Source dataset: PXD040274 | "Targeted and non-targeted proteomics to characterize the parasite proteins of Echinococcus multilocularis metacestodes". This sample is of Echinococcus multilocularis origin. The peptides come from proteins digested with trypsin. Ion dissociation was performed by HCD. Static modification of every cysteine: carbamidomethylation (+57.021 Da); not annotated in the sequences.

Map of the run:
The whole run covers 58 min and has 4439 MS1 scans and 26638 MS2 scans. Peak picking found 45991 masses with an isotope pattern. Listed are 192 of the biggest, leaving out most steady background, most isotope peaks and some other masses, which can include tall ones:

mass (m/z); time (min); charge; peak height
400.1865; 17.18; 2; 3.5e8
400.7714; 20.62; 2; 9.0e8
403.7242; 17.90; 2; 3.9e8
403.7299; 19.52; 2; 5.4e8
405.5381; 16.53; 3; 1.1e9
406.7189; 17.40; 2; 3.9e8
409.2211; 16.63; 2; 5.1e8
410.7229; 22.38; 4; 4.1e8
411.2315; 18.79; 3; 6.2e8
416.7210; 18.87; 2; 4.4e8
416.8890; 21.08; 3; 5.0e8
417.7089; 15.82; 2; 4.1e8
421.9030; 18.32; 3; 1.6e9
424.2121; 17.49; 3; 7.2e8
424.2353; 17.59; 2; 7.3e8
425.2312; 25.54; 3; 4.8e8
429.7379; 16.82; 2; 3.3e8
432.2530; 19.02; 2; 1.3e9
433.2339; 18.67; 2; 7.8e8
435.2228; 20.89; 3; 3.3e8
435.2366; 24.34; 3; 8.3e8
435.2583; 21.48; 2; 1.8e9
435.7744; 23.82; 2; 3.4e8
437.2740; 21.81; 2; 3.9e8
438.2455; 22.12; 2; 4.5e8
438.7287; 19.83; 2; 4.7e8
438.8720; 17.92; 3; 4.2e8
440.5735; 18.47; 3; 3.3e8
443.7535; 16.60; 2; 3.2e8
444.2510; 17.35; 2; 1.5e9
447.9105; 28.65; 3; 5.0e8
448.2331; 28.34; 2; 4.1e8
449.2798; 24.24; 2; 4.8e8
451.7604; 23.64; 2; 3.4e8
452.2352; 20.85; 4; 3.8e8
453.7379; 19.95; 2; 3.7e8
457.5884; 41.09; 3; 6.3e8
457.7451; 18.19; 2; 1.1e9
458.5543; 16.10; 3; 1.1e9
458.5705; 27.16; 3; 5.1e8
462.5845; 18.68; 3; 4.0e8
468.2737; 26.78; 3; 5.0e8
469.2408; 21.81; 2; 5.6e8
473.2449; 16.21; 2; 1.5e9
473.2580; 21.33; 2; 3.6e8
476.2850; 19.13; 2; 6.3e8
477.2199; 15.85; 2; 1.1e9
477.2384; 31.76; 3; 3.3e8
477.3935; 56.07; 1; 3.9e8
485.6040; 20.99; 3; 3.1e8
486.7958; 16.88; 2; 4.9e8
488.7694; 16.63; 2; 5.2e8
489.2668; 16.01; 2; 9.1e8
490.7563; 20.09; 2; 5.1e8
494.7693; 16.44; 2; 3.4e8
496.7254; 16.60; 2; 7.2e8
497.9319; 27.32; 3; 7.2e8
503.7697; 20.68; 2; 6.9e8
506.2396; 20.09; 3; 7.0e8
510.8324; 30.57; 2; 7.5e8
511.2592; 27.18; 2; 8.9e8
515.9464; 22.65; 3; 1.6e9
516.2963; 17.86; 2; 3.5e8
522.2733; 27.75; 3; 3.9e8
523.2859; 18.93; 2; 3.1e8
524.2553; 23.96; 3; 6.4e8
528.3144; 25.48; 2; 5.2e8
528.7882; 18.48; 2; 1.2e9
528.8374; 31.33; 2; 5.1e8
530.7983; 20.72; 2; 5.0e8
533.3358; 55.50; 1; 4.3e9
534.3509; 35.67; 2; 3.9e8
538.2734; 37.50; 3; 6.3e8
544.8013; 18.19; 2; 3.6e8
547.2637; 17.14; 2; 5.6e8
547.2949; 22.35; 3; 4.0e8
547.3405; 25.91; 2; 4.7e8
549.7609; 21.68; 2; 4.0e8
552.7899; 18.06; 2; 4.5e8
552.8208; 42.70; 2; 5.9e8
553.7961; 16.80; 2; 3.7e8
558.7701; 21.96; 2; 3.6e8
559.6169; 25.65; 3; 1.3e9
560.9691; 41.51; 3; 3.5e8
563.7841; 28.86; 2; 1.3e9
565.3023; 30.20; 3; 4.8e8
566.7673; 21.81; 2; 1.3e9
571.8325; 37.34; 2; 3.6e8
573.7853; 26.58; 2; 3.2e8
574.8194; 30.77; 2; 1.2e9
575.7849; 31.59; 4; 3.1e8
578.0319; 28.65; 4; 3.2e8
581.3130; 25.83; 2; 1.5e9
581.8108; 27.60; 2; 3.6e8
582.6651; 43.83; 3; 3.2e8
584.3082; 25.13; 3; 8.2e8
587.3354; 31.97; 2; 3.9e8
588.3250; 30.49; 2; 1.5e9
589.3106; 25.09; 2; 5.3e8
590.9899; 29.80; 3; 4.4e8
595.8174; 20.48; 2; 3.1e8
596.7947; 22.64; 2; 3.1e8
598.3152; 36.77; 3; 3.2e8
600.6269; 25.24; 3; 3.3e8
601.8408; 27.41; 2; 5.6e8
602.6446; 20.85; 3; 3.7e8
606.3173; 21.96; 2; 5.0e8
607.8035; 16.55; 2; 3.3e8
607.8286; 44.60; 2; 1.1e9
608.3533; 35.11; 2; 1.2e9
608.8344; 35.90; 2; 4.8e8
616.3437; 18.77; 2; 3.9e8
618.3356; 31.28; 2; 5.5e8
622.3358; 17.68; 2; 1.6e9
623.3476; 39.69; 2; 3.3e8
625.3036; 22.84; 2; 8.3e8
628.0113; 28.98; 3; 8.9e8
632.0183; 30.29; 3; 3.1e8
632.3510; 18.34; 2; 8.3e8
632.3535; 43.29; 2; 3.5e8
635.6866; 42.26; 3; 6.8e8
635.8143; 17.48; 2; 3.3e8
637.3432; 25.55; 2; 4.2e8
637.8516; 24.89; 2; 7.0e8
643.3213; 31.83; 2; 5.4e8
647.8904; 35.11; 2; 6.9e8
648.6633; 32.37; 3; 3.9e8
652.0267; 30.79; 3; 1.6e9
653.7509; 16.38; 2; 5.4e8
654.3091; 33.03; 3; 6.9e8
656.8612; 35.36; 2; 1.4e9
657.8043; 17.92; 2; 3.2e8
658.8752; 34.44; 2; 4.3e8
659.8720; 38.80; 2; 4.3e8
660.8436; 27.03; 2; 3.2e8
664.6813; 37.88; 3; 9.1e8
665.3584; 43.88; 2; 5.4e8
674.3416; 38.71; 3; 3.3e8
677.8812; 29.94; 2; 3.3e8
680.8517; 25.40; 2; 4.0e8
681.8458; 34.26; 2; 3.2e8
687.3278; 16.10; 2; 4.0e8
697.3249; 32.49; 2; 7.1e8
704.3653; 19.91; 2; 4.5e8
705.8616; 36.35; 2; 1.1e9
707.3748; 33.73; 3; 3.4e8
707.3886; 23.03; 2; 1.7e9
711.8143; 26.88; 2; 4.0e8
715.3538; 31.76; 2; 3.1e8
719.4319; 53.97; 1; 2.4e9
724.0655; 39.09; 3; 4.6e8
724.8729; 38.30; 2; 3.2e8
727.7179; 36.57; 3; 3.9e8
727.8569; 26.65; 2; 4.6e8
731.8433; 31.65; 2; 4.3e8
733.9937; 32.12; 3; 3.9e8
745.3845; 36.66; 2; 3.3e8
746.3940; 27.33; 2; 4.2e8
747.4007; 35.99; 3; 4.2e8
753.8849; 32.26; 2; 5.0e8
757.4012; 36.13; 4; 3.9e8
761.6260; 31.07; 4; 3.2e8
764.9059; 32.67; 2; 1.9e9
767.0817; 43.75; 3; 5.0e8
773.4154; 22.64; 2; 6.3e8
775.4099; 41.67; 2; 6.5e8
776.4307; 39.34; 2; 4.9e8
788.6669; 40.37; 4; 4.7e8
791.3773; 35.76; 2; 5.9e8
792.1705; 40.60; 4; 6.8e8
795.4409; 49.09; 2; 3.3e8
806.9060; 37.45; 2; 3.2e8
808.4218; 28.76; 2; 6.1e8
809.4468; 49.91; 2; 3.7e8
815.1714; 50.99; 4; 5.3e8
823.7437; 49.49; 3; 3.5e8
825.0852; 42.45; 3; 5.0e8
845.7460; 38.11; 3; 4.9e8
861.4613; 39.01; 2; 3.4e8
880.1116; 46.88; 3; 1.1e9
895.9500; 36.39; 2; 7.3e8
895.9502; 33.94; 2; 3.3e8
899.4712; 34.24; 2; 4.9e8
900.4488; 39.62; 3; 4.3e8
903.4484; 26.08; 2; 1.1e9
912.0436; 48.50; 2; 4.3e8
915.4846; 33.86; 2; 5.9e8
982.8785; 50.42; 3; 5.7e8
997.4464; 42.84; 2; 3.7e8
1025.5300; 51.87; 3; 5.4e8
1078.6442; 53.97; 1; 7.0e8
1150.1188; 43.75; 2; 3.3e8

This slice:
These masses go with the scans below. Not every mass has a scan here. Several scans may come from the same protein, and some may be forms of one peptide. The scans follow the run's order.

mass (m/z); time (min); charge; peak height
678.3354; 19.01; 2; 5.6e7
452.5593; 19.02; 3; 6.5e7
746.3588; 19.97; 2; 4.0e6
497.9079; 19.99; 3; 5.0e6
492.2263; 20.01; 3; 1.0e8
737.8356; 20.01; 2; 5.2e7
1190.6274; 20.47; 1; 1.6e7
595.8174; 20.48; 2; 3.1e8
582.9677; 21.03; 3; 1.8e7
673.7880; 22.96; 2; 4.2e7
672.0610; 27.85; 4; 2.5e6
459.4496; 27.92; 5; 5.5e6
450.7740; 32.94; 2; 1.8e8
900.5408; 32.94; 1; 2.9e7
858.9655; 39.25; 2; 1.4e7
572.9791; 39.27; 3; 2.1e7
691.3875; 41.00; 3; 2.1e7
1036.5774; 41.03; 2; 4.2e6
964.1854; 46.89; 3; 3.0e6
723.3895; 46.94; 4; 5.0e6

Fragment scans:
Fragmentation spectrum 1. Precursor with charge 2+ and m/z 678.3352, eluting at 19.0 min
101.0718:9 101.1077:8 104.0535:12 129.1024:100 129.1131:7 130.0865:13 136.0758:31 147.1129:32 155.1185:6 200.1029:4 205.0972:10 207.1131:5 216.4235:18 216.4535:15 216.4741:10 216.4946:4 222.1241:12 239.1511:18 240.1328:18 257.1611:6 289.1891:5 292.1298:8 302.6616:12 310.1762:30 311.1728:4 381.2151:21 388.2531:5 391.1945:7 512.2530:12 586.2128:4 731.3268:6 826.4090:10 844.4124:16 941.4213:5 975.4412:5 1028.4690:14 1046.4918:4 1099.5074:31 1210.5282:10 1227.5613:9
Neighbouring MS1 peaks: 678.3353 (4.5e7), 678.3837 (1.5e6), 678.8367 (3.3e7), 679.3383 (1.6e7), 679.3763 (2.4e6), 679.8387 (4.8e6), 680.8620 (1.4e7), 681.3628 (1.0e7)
Proposed sequence: KQASDNSLMAYK
Confidence: 0.99
From: 14-3-3 protein (EmuJ_001192500, A0A068Y0R4)
Marked peaks: 101.0718 (imm. Q); 101.1077 (a1); 104.0535 (imm. M); 129.1024 (y1-H2O); 130.0865 (y1-NH3); 136.0758 (imm. Y); 147.1129 (y1); 200.1029 (int QA); 239.1511 (b2-H2O); 240.1328 (b2-NH3); 257.1611 (b2); 310.1762 (y2); 311.1728 (b3-NH3); 381.2151 (y3); 512.2530 (y4); 731.3268 (b7); 826.4090 (y7); 844.4124 (b8); 975.4412 (b9); 1028.4690 (y9); 1046.4918 (b10); 1099.5074 (y10); 1210.5282 (y11-NH3); 1227.5613 (y11)

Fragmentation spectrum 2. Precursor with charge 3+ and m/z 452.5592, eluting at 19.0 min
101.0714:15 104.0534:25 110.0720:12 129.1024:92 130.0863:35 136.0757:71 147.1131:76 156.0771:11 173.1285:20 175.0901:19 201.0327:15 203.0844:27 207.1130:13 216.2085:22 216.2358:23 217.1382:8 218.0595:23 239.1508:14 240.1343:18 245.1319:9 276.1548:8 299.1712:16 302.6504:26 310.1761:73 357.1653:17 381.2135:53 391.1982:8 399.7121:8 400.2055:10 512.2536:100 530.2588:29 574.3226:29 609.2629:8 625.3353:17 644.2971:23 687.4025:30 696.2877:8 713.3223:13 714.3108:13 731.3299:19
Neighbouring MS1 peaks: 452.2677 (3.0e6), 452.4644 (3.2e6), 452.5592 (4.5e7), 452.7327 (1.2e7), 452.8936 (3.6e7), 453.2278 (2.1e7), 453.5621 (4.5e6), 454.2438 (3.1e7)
Same neutral mass as scan 1, at another charge and at about the same time. Shared peaks include scan 1's b7, y1, y2, y3 and y4.
Proposed sequence: KQASDNSLMAYK
Confidence: 0.99
From: 14-3-3 protein (EmuJ_001192500, A0A068Y0R4)
Marked peaks: 101.0714 (imm. Q); 104.0534 (imm. M); 129.1024 (y1-H2O); 130.0863 (y1-NH3); 136.0757 (imm. Y); 147.1131 (y1); 175.0901 (int MA-CO); 203.0844 (int MA); 217.1382 (int LM-CO); 239.1508 (b2-H2O); 240.1343 (b2-NH3); 245.1319 (int LM); 310.1761 (y2); 357.1653 (b7-H2O(2+)); 381.2135 (y3); 512.2536 (y4); 530.2588 (b5); 625.3353 (y5); 644.2971 (b6); 713.3223 (b7-H2O); 714.3108 (b7-NH3); 731.3299 (b7)

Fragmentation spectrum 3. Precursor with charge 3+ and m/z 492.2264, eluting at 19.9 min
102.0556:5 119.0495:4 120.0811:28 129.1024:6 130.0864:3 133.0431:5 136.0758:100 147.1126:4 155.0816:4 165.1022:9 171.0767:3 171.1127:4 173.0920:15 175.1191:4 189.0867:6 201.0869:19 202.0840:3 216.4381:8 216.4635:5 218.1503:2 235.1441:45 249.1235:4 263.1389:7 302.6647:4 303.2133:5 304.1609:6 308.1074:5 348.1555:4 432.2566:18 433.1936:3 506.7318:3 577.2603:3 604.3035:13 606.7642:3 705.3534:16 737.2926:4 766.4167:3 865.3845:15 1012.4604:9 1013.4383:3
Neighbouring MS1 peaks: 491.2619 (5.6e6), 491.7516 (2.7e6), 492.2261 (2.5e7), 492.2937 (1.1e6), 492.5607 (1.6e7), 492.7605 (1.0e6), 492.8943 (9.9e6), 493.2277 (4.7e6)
Proposed sequence: YVAEFCTGDERK
Confidence: 0.99
From: 14-3-3 protein (EmuJ_001192500, A0A068Y0R4)
Marked peaks: 102.0556 (imm. E); 120.0811 (imm. F); 129.1024 (y1-H2O); 130.0864 (y1-NH3); 133.0431 (imm. C(cam)); 136.0758 (imm. Y); 147.1126 (y1); 171.1127 (int VA); 173.0920 (int AE-CO); 201.0869 (int AE); 235.1441 (a2); 263.1389 (b2); 303.2133 (y2); 308.1074 (int FC); 348.1555 (int AEF); 432.2566 (y3); 433.1936 (y7(2+)); 506.7318 (y8(2+)); 604.3035 (y5); 606.7642 (y10(2+)); 705.3534 (y6); 865.3845 (y7); 1012.4604 (y8)

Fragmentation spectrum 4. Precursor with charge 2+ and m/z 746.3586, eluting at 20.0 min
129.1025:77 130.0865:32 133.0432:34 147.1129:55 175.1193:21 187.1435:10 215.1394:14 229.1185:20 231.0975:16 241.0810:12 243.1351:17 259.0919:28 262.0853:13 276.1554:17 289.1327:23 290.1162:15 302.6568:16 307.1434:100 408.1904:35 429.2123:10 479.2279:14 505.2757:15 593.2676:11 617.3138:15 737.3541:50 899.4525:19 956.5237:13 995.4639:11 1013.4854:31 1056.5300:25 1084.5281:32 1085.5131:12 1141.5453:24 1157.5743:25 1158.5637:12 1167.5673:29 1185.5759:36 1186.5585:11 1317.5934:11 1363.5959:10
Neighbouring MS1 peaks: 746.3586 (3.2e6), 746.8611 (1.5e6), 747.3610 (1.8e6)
Proposed sequence: EEIERELNATCK
Confidence: 0.99
From: 14-3-3 protein (EmuJ_001192500, A0A068Y0R4)
Marked peaks: 129.1025 (y1-H2O); 130.0865 (y1-NH3); 133.0432 (imm. C(cam)); 147.1129 (y1); 215.1394 (int EI-CO); 231.0975 (a2); 241.0810 (b2-H2O); 243.1351 (int EI); 259.0919 (b2); 262.0853 (int TC); 289.1327 (y2-H2O); 290.1162 (y2-NH3); 307.1434 (y2); 408.1904 (y3); 479.2279 (y4); 593.2676 (y5); 617.3138 (y10(2+)); 737.3541 (precursor-H2O(2+)); 899.4525 (b7); 1013.4854 (b8); 1056.5300 (a9); 1084.5281 (b9); 1157.5743 (a10); 1167.5673 (b10-H2O); 1185.5759 (b10)

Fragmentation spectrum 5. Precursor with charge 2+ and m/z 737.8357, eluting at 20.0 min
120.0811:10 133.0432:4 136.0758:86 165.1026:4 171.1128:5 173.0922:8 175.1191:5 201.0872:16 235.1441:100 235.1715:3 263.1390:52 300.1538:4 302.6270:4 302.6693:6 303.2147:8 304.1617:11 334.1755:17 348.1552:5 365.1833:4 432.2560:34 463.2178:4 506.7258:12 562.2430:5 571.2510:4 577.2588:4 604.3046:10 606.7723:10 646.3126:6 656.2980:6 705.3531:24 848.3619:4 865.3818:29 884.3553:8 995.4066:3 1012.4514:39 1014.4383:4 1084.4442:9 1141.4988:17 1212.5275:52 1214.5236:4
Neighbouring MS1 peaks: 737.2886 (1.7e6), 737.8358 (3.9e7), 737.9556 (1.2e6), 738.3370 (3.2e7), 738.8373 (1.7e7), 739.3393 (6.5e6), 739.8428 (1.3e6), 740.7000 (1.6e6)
The same neutral mass as scan 3, at another charge and at about the same time. Shared peaks include that scan's y2, y3, y5, y6, y7, y8, y8(2+) and y10(2+).
Proposed sequence: YVAEFCTGDERK
Confidence: 0.99
From: 14-3-3 protein (EmuJ_001192500, A0A068Y0R4)
Marked peaks: 120.0811 (imm. F); 133.0432 (imm. C(cam)); 136.0758 (imm. Y); 171.1128 (int VA); 173.0922 (int AE-CO); 201.0872 (int AE); 235.1441 (a2); 263.1390 (b2); 300.1538 (int VAE); 303.2147 (y2); 334.1755 (b3); 348.1552 (int AEF); 432.2560 (y3); 463.2178 (b4); 506.7258 (y8(2+)); 562.2430 (y9-H2O(2+)); 571.2510 (y9(2+)); 604.3046 (y5); 606.7723 (y10(2+)); 656.2980 (y11(2+)); 705.3531 (y6); 848.3619 (y7-NH3); 865.3818 (y7); 1012.4514 (y8); 1141.4988 (y9); 1212.5275 (y10)

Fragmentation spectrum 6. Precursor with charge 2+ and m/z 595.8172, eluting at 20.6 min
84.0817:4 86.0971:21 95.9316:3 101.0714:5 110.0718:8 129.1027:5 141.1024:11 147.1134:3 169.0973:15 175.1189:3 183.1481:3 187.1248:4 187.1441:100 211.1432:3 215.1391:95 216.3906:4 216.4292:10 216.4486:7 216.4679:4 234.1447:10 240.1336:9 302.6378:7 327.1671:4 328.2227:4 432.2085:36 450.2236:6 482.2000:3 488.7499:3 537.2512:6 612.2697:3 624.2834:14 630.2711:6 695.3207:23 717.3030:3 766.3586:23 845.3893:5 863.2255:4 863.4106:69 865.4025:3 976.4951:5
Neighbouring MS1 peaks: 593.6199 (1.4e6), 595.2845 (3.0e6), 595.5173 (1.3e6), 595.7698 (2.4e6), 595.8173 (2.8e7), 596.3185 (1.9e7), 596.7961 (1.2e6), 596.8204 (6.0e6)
Proposed sequence: TLLPAASSSESK
Confidence: 0.99
From: 14-3-3 protein (EmuJ_001192500, A0A068Y0R4)
Marked peaks: 84.0817 (imm. K-NH3); 86.0971 (imm. L/I); 129.1027 (y1-H2O); 141.1024 (int PA-CO); 147.1134 (y1); 169.0973 (int PA); 183.1481 (int LP-CO); 187.1441 (a2); 211.1432 (int LP); 215.1391 (b2); 234.1447 (y2); 240.1336 (int PAA); 327.1671 (int PAAS); 328.2227 (b3); 432.2085 (y9(2+)); 450.2236 (y4); 488.7499 (y10(2+)); 537.2512 (y5); 624.2834 (y6); 695.3207 (y7); 766.3586 (y8); 863.4106 (y9); 976.4951 (y10)

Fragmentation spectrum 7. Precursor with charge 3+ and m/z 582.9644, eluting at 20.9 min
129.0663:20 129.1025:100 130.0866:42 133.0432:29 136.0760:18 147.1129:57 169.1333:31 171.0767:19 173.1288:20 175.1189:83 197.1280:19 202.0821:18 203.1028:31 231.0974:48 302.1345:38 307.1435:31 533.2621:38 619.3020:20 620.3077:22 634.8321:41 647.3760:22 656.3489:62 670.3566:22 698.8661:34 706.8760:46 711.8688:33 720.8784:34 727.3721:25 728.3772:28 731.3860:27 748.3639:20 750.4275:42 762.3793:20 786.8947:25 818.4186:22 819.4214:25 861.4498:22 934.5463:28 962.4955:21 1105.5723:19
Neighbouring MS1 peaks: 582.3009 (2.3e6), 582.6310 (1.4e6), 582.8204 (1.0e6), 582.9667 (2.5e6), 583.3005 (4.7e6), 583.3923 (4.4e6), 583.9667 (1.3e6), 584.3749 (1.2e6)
Proposed sequence: VREEIERELNATCK
Confidence: 0.90
From: 14-3-3 protein (EmuJ_001192500, A0A068Y0R4)
Marked peaks: 129.1025 (y1-H2O); 130.0866 (y1-NH3); 133.0432 (imm. C(cam)); 147.1129 (y1); 307.1435 (y2); 634.8321 (b10(2+)); 670.3566 (b11(2+)); 711.8688 (b12-H2O(2+)); 720.8784 (b12(2+))

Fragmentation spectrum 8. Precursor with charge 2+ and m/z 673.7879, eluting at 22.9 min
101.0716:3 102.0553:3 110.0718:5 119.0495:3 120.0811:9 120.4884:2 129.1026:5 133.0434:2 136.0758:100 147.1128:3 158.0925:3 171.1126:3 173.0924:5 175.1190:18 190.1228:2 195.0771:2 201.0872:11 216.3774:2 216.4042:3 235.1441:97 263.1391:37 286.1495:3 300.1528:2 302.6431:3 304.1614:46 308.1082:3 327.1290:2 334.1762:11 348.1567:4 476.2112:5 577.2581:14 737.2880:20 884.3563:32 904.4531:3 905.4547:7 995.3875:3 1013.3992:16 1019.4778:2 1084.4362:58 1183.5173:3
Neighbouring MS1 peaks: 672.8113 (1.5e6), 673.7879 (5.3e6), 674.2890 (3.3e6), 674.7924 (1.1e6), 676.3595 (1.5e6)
Relative to scan 5, the neutral mass is about 128.10 Da lighter. The peaks in common include scan 5's b2 and b3. Shifted by that mass: scan 5's y2 to 175.1190 (y1 here), y3 to 304.1614 (y2 here), y5 to 476.2112 (y4 here), y6 to 577.2581 (y5 here), y7 to 737.2880 (y6 here).
Proposed sequence: YVAEFCTGDER
Confidence: 0.99
From: 14-3-3 protein (EmuJ_001192500, A0A068Y0R4)
Marked peaks: 102.0553 (imm. E); 120.0811 (imm. F); 133.0434 (imm. C(cam)); 136.0758 (imm. Y); 158.0925 (y1-NH3); 171.1126 (int VA); 173.0924 (int AE-CO); 175.1190 (y1); 201.0872 (int AE); 235.1441 (a2); 263.1391 (b2); 286.1495 (y2-H2O); 300.1528 (int VAE); 304.1614 (y2); 308.1082 (int FC); 334.1762 (b3); 348.1567 (int AEF); 476.2112 (y4); 577.2581 (y5); 737.2880 (y6); 884.3563 (y7); 995.3875 (y8-H2O); 1013.3992 (y8); 1084.4362 (y9)

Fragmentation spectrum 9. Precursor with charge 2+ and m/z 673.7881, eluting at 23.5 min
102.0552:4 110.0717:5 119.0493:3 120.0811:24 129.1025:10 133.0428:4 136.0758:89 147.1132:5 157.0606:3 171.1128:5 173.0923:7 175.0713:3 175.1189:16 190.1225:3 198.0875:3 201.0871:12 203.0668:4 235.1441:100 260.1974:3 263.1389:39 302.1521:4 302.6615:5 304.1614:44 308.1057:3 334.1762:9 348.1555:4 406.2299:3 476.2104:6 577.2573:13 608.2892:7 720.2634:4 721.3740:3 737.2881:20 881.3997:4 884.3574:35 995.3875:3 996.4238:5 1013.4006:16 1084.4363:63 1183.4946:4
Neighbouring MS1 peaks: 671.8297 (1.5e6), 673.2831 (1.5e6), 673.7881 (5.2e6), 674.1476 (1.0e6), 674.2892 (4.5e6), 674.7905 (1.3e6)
The same precursor as scan 8. The peaks in common include scan 8's y1, y2, y4, y5, y6, y7, y8 and y9.
Proposed sequence: YVAEFCTGDER
Confidence: 0.99
From: 14-3-3 protein (EmuJ_001192500, A0A068Y0R4)
Marked peaks: 102.0552 (imm. E); 120.0811 (imm. F); 133.0428 (imm. C(cam)); 136.0758 (imm. Y); 171.1128 (int VA); 173.0923 (int AE-CO); 175.1189 (y1); 201.0871 (int AE); 235.1441 (a2); 263.1389 (b2); 304.1614 (y2); 308.1057 (int FC); 334.1762 (b3); 348.1555 (int AEF); 476.2104 (y4); 577.2573 (y5); 720.2634 (y6-NH3); 737.2881 (y6); 884.3574 (y7); 995.3875 (y8-H2O); 1013.4006 (y8); 1084.4363 (y9); 1183.4946 (y10)

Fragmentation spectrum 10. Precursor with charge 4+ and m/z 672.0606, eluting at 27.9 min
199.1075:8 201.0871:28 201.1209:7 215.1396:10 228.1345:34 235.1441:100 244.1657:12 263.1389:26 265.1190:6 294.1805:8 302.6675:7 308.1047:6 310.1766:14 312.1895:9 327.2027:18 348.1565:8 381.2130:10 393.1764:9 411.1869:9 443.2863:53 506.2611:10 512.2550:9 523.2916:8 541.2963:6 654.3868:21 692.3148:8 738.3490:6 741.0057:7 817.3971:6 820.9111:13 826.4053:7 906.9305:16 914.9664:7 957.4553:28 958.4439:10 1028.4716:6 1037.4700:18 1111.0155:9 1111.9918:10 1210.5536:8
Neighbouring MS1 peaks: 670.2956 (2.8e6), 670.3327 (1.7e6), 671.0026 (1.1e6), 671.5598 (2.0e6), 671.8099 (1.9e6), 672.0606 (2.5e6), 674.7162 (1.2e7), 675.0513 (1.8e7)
Proposed sequence: YVAEFCTGDERKQASDNSLMAYK via the M+2 peak
Confidence: 0.99
From: 14-3-3 protein (EmuJ_001192500, A0A068Y0R4)
Marked peaks: 201.0871 (int AE); 235.1441 (a2); 263.1389 (b2); 308.1047 (int FC); 310.1766 (y2); 348.1565 (int AEF); 381.2130 (y3); 512.2550 (y4); 741.0057 (y19(3+)); 820.9111 (y14(2+)); 826.4053 (y7); 906.9305 (y16(2+)); 957.4553 (y17(2+)); 1028.4716 (y9); 1037.4700 (y18(2+))

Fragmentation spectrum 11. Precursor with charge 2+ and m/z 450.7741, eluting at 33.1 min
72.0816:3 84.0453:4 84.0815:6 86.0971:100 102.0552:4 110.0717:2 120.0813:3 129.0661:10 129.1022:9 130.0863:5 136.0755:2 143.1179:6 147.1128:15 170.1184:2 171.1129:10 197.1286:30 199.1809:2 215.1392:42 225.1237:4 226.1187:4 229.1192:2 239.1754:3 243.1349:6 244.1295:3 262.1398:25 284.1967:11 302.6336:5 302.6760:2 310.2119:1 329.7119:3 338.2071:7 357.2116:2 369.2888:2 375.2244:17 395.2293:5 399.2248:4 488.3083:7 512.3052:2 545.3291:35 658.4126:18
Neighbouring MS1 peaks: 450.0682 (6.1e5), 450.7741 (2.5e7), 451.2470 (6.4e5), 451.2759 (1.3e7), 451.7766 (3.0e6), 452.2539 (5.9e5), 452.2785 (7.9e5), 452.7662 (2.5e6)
Proposed sequence: EILGLLDK
Confidence: 0.99
From: 14-3-3 protein (EmuJ_001192500, A0A068Y0R4)
Marked peaks: 84.0453 (imm. E-H2O); 84.0815 (imm. K-NH3); 86.0971 (imm. L/I); 102.0552 (a1); 129.1022 (y1-H2O); 130.0863 (y1-NH3); 143.1179 (int LG-CO); 147.1128 (y1); 171.1129 (int LG); 215.1392 (a2); 225.1237 (b2-H2O); 229.1192 (int LD); 243.1349 (b2); 244.1295 (y2-H2O); 262.1398 (y2); 284.1967 (int ILG); 329.7119 (y6(2+)); 338.2071 (b3-H2O); 357.2116 (y3-H2O); 375.2244 (y3); 395.2293 (b4-H2O); 399.2248 (int GLLD); 488.3083 (y4); 545.3291 (y5); 658.4126 (y6)

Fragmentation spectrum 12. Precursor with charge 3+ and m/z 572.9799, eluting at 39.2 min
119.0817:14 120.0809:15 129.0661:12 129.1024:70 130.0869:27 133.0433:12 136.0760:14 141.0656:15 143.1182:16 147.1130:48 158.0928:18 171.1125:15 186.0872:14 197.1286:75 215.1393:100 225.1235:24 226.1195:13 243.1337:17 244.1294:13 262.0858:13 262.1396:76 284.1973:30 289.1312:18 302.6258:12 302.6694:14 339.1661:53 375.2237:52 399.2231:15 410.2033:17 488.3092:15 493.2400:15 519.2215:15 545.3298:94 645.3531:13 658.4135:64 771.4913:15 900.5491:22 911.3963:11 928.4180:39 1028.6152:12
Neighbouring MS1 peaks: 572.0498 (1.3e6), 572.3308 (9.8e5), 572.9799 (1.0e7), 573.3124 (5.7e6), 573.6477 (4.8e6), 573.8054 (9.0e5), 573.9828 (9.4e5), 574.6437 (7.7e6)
Relative to scan 11, the neutral mass is about 816.38 Da heavier. Recurring here: scan 11's b2, y1, y2, y3, y4, y5 and y6.
Proposed sequence: ELNATCKEILGLLDK
Confidence: 0.99
From: 14-3-3 protein (EmuJ_001192500, A0A068Y0R4)
Marked peaks: 129.1024 (y1-H2O); 130.0869 (y1-NH3); 133.0433 (imm. C(cam)); 143.1182 (int LG-CO); 147.1130 (y1); 158.0928 (int NA-CO); 171.1125 (int LG); 186.0872 (int NA); 215.1393 (a2); 225.1235 (b2-H2O); 243.1337 (b2); 244.1294 (y2-H2O); 262.0858 (int TC); 262.1396 (y2); 284.1973 (int ILG); 289.1312 (int CK); 339.1661 (b3-H2O); 375.2237 (y3); 399.2231 (int GLLD); 410.2033 (b4-H2O); 488.3092 (y4); 519.2215 (int TCKE); 545.3298 (y5); 645.3531 (y11(2+)); 658.4135 (y6); 771.4913 (y7); 900.5491 (y8); 928.4180 (b8-H2O)

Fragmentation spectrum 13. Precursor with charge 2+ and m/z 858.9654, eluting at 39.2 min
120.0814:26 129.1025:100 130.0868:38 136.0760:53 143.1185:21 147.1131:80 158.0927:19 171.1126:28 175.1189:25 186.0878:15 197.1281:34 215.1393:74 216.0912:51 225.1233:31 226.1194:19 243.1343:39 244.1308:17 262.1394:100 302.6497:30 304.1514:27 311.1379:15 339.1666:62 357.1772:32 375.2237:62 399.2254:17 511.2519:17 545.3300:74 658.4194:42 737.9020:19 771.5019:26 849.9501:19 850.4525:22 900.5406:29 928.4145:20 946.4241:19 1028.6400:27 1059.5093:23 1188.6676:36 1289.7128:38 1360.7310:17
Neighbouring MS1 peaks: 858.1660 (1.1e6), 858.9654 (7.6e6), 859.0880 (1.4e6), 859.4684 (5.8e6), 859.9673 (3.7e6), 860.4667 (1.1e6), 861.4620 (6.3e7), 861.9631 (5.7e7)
Same neutral mass as scan 12, in a different charge state and at about the same time. Recurring here: that scan's b2, y1, y2, y3, y5, y6, y7 and y8.
Proposed sequence: ELNATCKEILGLLDK
Confidence: 0.99
From: 14-3-3 protein (EmuJ_001192500, A0A068Y0R4)
Marked peaks: 129.1025 (y1-H2O); 130.0868 (y1-NH3); 143.1185 (int LG-CO); 147.1131 (y1); 158.0927 (int NA-CO); 171.1126 (int LG); 186.0878 (int NA); 215.1393 (a2); 225.1233 (b2-H2O); 243.1343 (b2); 244.1308 (y2-H2O); 262.1394 (y2); 339.1666 (b3-H2O); 357.1772 (b3); 375.2237 (y3); 399.2254 (int GLLD); 511.2519 (b5-H2O); 545.3300 (y5); 658.4194 (y6); 737.9020 (y13(2+)); 771.5019 (y7); 849.9501 (precursor-H2O(2+)); 850.4525 (precursor-NH3(2+)); 900.5406 (y8); 928.4145 (b8-H2O); 946.4241 (b8); 1028.6400 (y9); 1059.5093 (b9); 1188.6676 (y10); 1289.7128 (y11)

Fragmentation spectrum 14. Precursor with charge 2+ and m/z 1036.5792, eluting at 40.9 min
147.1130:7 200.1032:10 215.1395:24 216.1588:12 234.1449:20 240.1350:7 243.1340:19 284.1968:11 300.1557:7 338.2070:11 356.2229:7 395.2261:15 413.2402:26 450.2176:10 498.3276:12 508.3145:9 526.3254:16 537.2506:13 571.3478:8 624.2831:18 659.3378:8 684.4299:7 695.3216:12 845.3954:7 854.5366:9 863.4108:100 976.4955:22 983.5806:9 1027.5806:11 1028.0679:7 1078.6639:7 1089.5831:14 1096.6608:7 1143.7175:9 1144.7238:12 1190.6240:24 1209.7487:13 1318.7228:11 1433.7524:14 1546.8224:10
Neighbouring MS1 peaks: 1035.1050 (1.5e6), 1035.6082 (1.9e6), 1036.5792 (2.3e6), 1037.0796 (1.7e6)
Relative to scan 6, the neutral mass is about 881.52 Da heavier. Recurring here: that scan's y1, y2, y4, y5, y6, y7, y9 and y10. Moved by the same mass: scan 6's b2 to 1096.6608 (b10 here), b3 to 1209.7487 (b11 here).
Proposed sequence: EILGLLDKTLLPAASSSESK
Confidence: 0.99
From: 14-3-3 protein (EmuJ_001192500, A0A068Y0R4)
Marked peaks: 147.1130 (y1); 215.1395 (a2); 234.1449 (y2); 240.1350 (int PAA); 243.1340 (b2); 284.1968 (int ILG); 338.2070 (b3-H2O); 356.2229 (b3); 395.2261 (b4-H2O); 413.2402 (b4); 450.2176 (y4); 498.3276 (a5); 508.3145 (b5-H2O); 526.3254 (b5); 537.2506 (y5); 624.2831 (y6); 695.3216 (y7); 845.3954 (y9-H2O); 863.4108 (y9); 976.4955 (y10); 983.5806 (b9); 1027.5806 (precursor-H2O(2+)); 1028.0679 (precursor-NH3(2+)); 1078.6639 (b10-H2O); 1089.5831 (y11); 1096.6608 (b10); 1190.6240 (y12); 1209.7487 (b11); 1318.7228 (y13); 1433.7524 (y14); 1546.8224 (y15)

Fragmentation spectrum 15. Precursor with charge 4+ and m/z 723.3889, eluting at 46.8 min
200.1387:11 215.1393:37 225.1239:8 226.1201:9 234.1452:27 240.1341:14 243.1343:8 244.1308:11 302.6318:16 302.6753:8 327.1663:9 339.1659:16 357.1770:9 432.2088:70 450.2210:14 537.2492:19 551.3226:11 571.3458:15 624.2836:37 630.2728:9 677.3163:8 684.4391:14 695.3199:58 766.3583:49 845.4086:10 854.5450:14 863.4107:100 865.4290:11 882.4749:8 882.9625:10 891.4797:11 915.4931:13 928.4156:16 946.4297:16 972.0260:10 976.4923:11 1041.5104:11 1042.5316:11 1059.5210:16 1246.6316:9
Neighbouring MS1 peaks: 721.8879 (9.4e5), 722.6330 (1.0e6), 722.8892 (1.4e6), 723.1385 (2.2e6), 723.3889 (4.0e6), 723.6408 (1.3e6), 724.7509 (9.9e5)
Proposed sequence: ELNATCKEILGLLDKTLLPAASSSESK via the M+2 peak
Confidence: 0.90
From: 14-3-3 protein (EmuJ_001192500, A0A068Y0R4)
Marked peaks: 215.1393 (a2); 225.1239 (b2-H2O); 234.1452 (y2); 240.1341 (int PAA); 243.1343 (b2); 244.1308 (int DK); 327.1663 (int PAAS); 339.1659 (b3-H2O); 357.1770 (b3); 432.2088 (y9(2+)); 450.2210 (y4); 537.2492 (y5); 624.2836 (y6); 677.3163 (y7-H2O); 695.3199 (y7); 766.3583 (y8); 863.4107 (y9); 891.4797 (b16-H2O(2+)); 928.4156 (b8-H2O); 946.4297 (b8); 976.4923 (y10); 1041.5104 (b9-H2O); 1059.5210 (b9)

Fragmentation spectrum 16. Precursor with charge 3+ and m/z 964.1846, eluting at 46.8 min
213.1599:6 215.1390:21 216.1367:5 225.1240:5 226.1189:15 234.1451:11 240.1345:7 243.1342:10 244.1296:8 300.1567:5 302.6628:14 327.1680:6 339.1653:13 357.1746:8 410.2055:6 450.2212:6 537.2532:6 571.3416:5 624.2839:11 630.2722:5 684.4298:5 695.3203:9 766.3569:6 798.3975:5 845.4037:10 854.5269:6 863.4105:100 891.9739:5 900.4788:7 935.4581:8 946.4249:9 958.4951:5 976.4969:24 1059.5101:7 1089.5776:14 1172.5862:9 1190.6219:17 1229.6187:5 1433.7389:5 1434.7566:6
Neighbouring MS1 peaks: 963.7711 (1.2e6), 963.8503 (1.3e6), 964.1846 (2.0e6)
Proposed sequence: ELNATCKEILGLLDKTLLPAASSSESK via the M+2 peak
Confidence: 0.99
From: 14-3-3 protein (EmuJ_001192500, A0A068Y0R4)
Marked peaks: 215.1390 (a2); 216.1367 (y2-H2O); 225.1240 (b2-H2O); 234.1451 (y2); 240.1345 (int PAA); 243.1342 (b2); 244.1296 (int DK); 327.1680 (int PAAS); 339.1653 (b3-H2O); 357.1746 (b3); 410.2055 (b4-H2O); 450.2212 (y4); 537.2532 (y5); 624.2839 (y6); 695.3203 (y7); 766.3569 (y8); 845.4037 (y9-H2O); 863.4105 (y9); 891.9739 (b16-NH3(2+)); 900.4788 (b16(2+)); 946.4249 (b8); 958.4951 (y10-H2O); 976.4969 (y10); 1059.5101 (b9); 1089.5776 (y11); 1172.5862 (b10); 1190.6219 (y12); 1229.6187 (b11); 1433.7389 (y14)

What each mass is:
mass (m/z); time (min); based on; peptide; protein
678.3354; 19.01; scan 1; KQASDNSLMAYK; 14-3-3 protein (A0A068Y0R4)
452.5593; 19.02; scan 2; KQASDNSLMAYK; 14-3-3 protein (A0A068Y0R4)
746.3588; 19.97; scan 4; EEIERELNATCK; 14-3-3 protein (A0A068Y0R4)
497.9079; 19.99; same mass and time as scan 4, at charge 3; EEIERELNATCK; 14-3-3 protein (A0A068Y0R4)
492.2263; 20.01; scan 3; YVAEFCTGDERK; 14-3-3 protein (A0A068Y0R4)
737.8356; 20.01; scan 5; YVAEFCTGDERK; 14-3-3 protein (A0A068Y0R4)
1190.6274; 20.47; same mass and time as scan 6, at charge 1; TLLPAASSSESK; 14-3-3 protein (A0A068Y0R4)
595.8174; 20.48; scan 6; TLLPAASSSESK; 14-3-3 protein (A0A068Y0R4)
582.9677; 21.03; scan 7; VREEIERELNATCK; 14-3-3 protein (A0A068Y0R4)
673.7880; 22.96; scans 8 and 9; YVAEFCTGDER; 14-3-3 protein (A0A068Y0R4)
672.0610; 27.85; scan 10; YVAEFCTGDERKQASDNSLMAYK via the M+2 peak; 14-3-3 protein (A0A068Y0R4)
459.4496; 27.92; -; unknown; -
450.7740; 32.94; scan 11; EILGLLDK; 14-3-3 protein (A0A068Y0R4)
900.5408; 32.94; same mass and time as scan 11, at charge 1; EILGLLDK; 14-3-3 protein (A0A068Y0R4)
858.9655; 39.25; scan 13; ELNATCKEILGLLDK; 14-3-3 protein (A0A068Y0R4)
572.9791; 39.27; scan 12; ELNATCKEILGLLDK; 14-3-3 protein (A0A068Y0R4)
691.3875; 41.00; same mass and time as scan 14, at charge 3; EILGLLDKTLLPAASSSESK; 14-3-3 protein (A0A068Y0R4)
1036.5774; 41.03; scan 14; EILGLLDKTLLPAASSSESK; 14-3-3 protein (A0A068Y0R4)
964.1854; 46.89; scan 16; ELNATCKEILGLLDKTLLPAASSSESK via the M+2 peak; 14-3-3 protein (A0A068Y0R4)
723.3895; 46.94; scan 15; ELNATCKEILGLLDKTLLPAASSSESK via the M+2 peak; 14-3-3 protein (A0A068Y0R4)

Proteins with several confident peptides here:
- Scans 1, 2, 3, 4, 5, 6, 7, 8, 9, 10, 11, 12, 13, 14, 15 and 16: 11 peptides of 14-3-3 protein (EmuJ_001192500, A0A068Y0R4). These scans cover residues 85-118 and 131-153 of its 249 residues.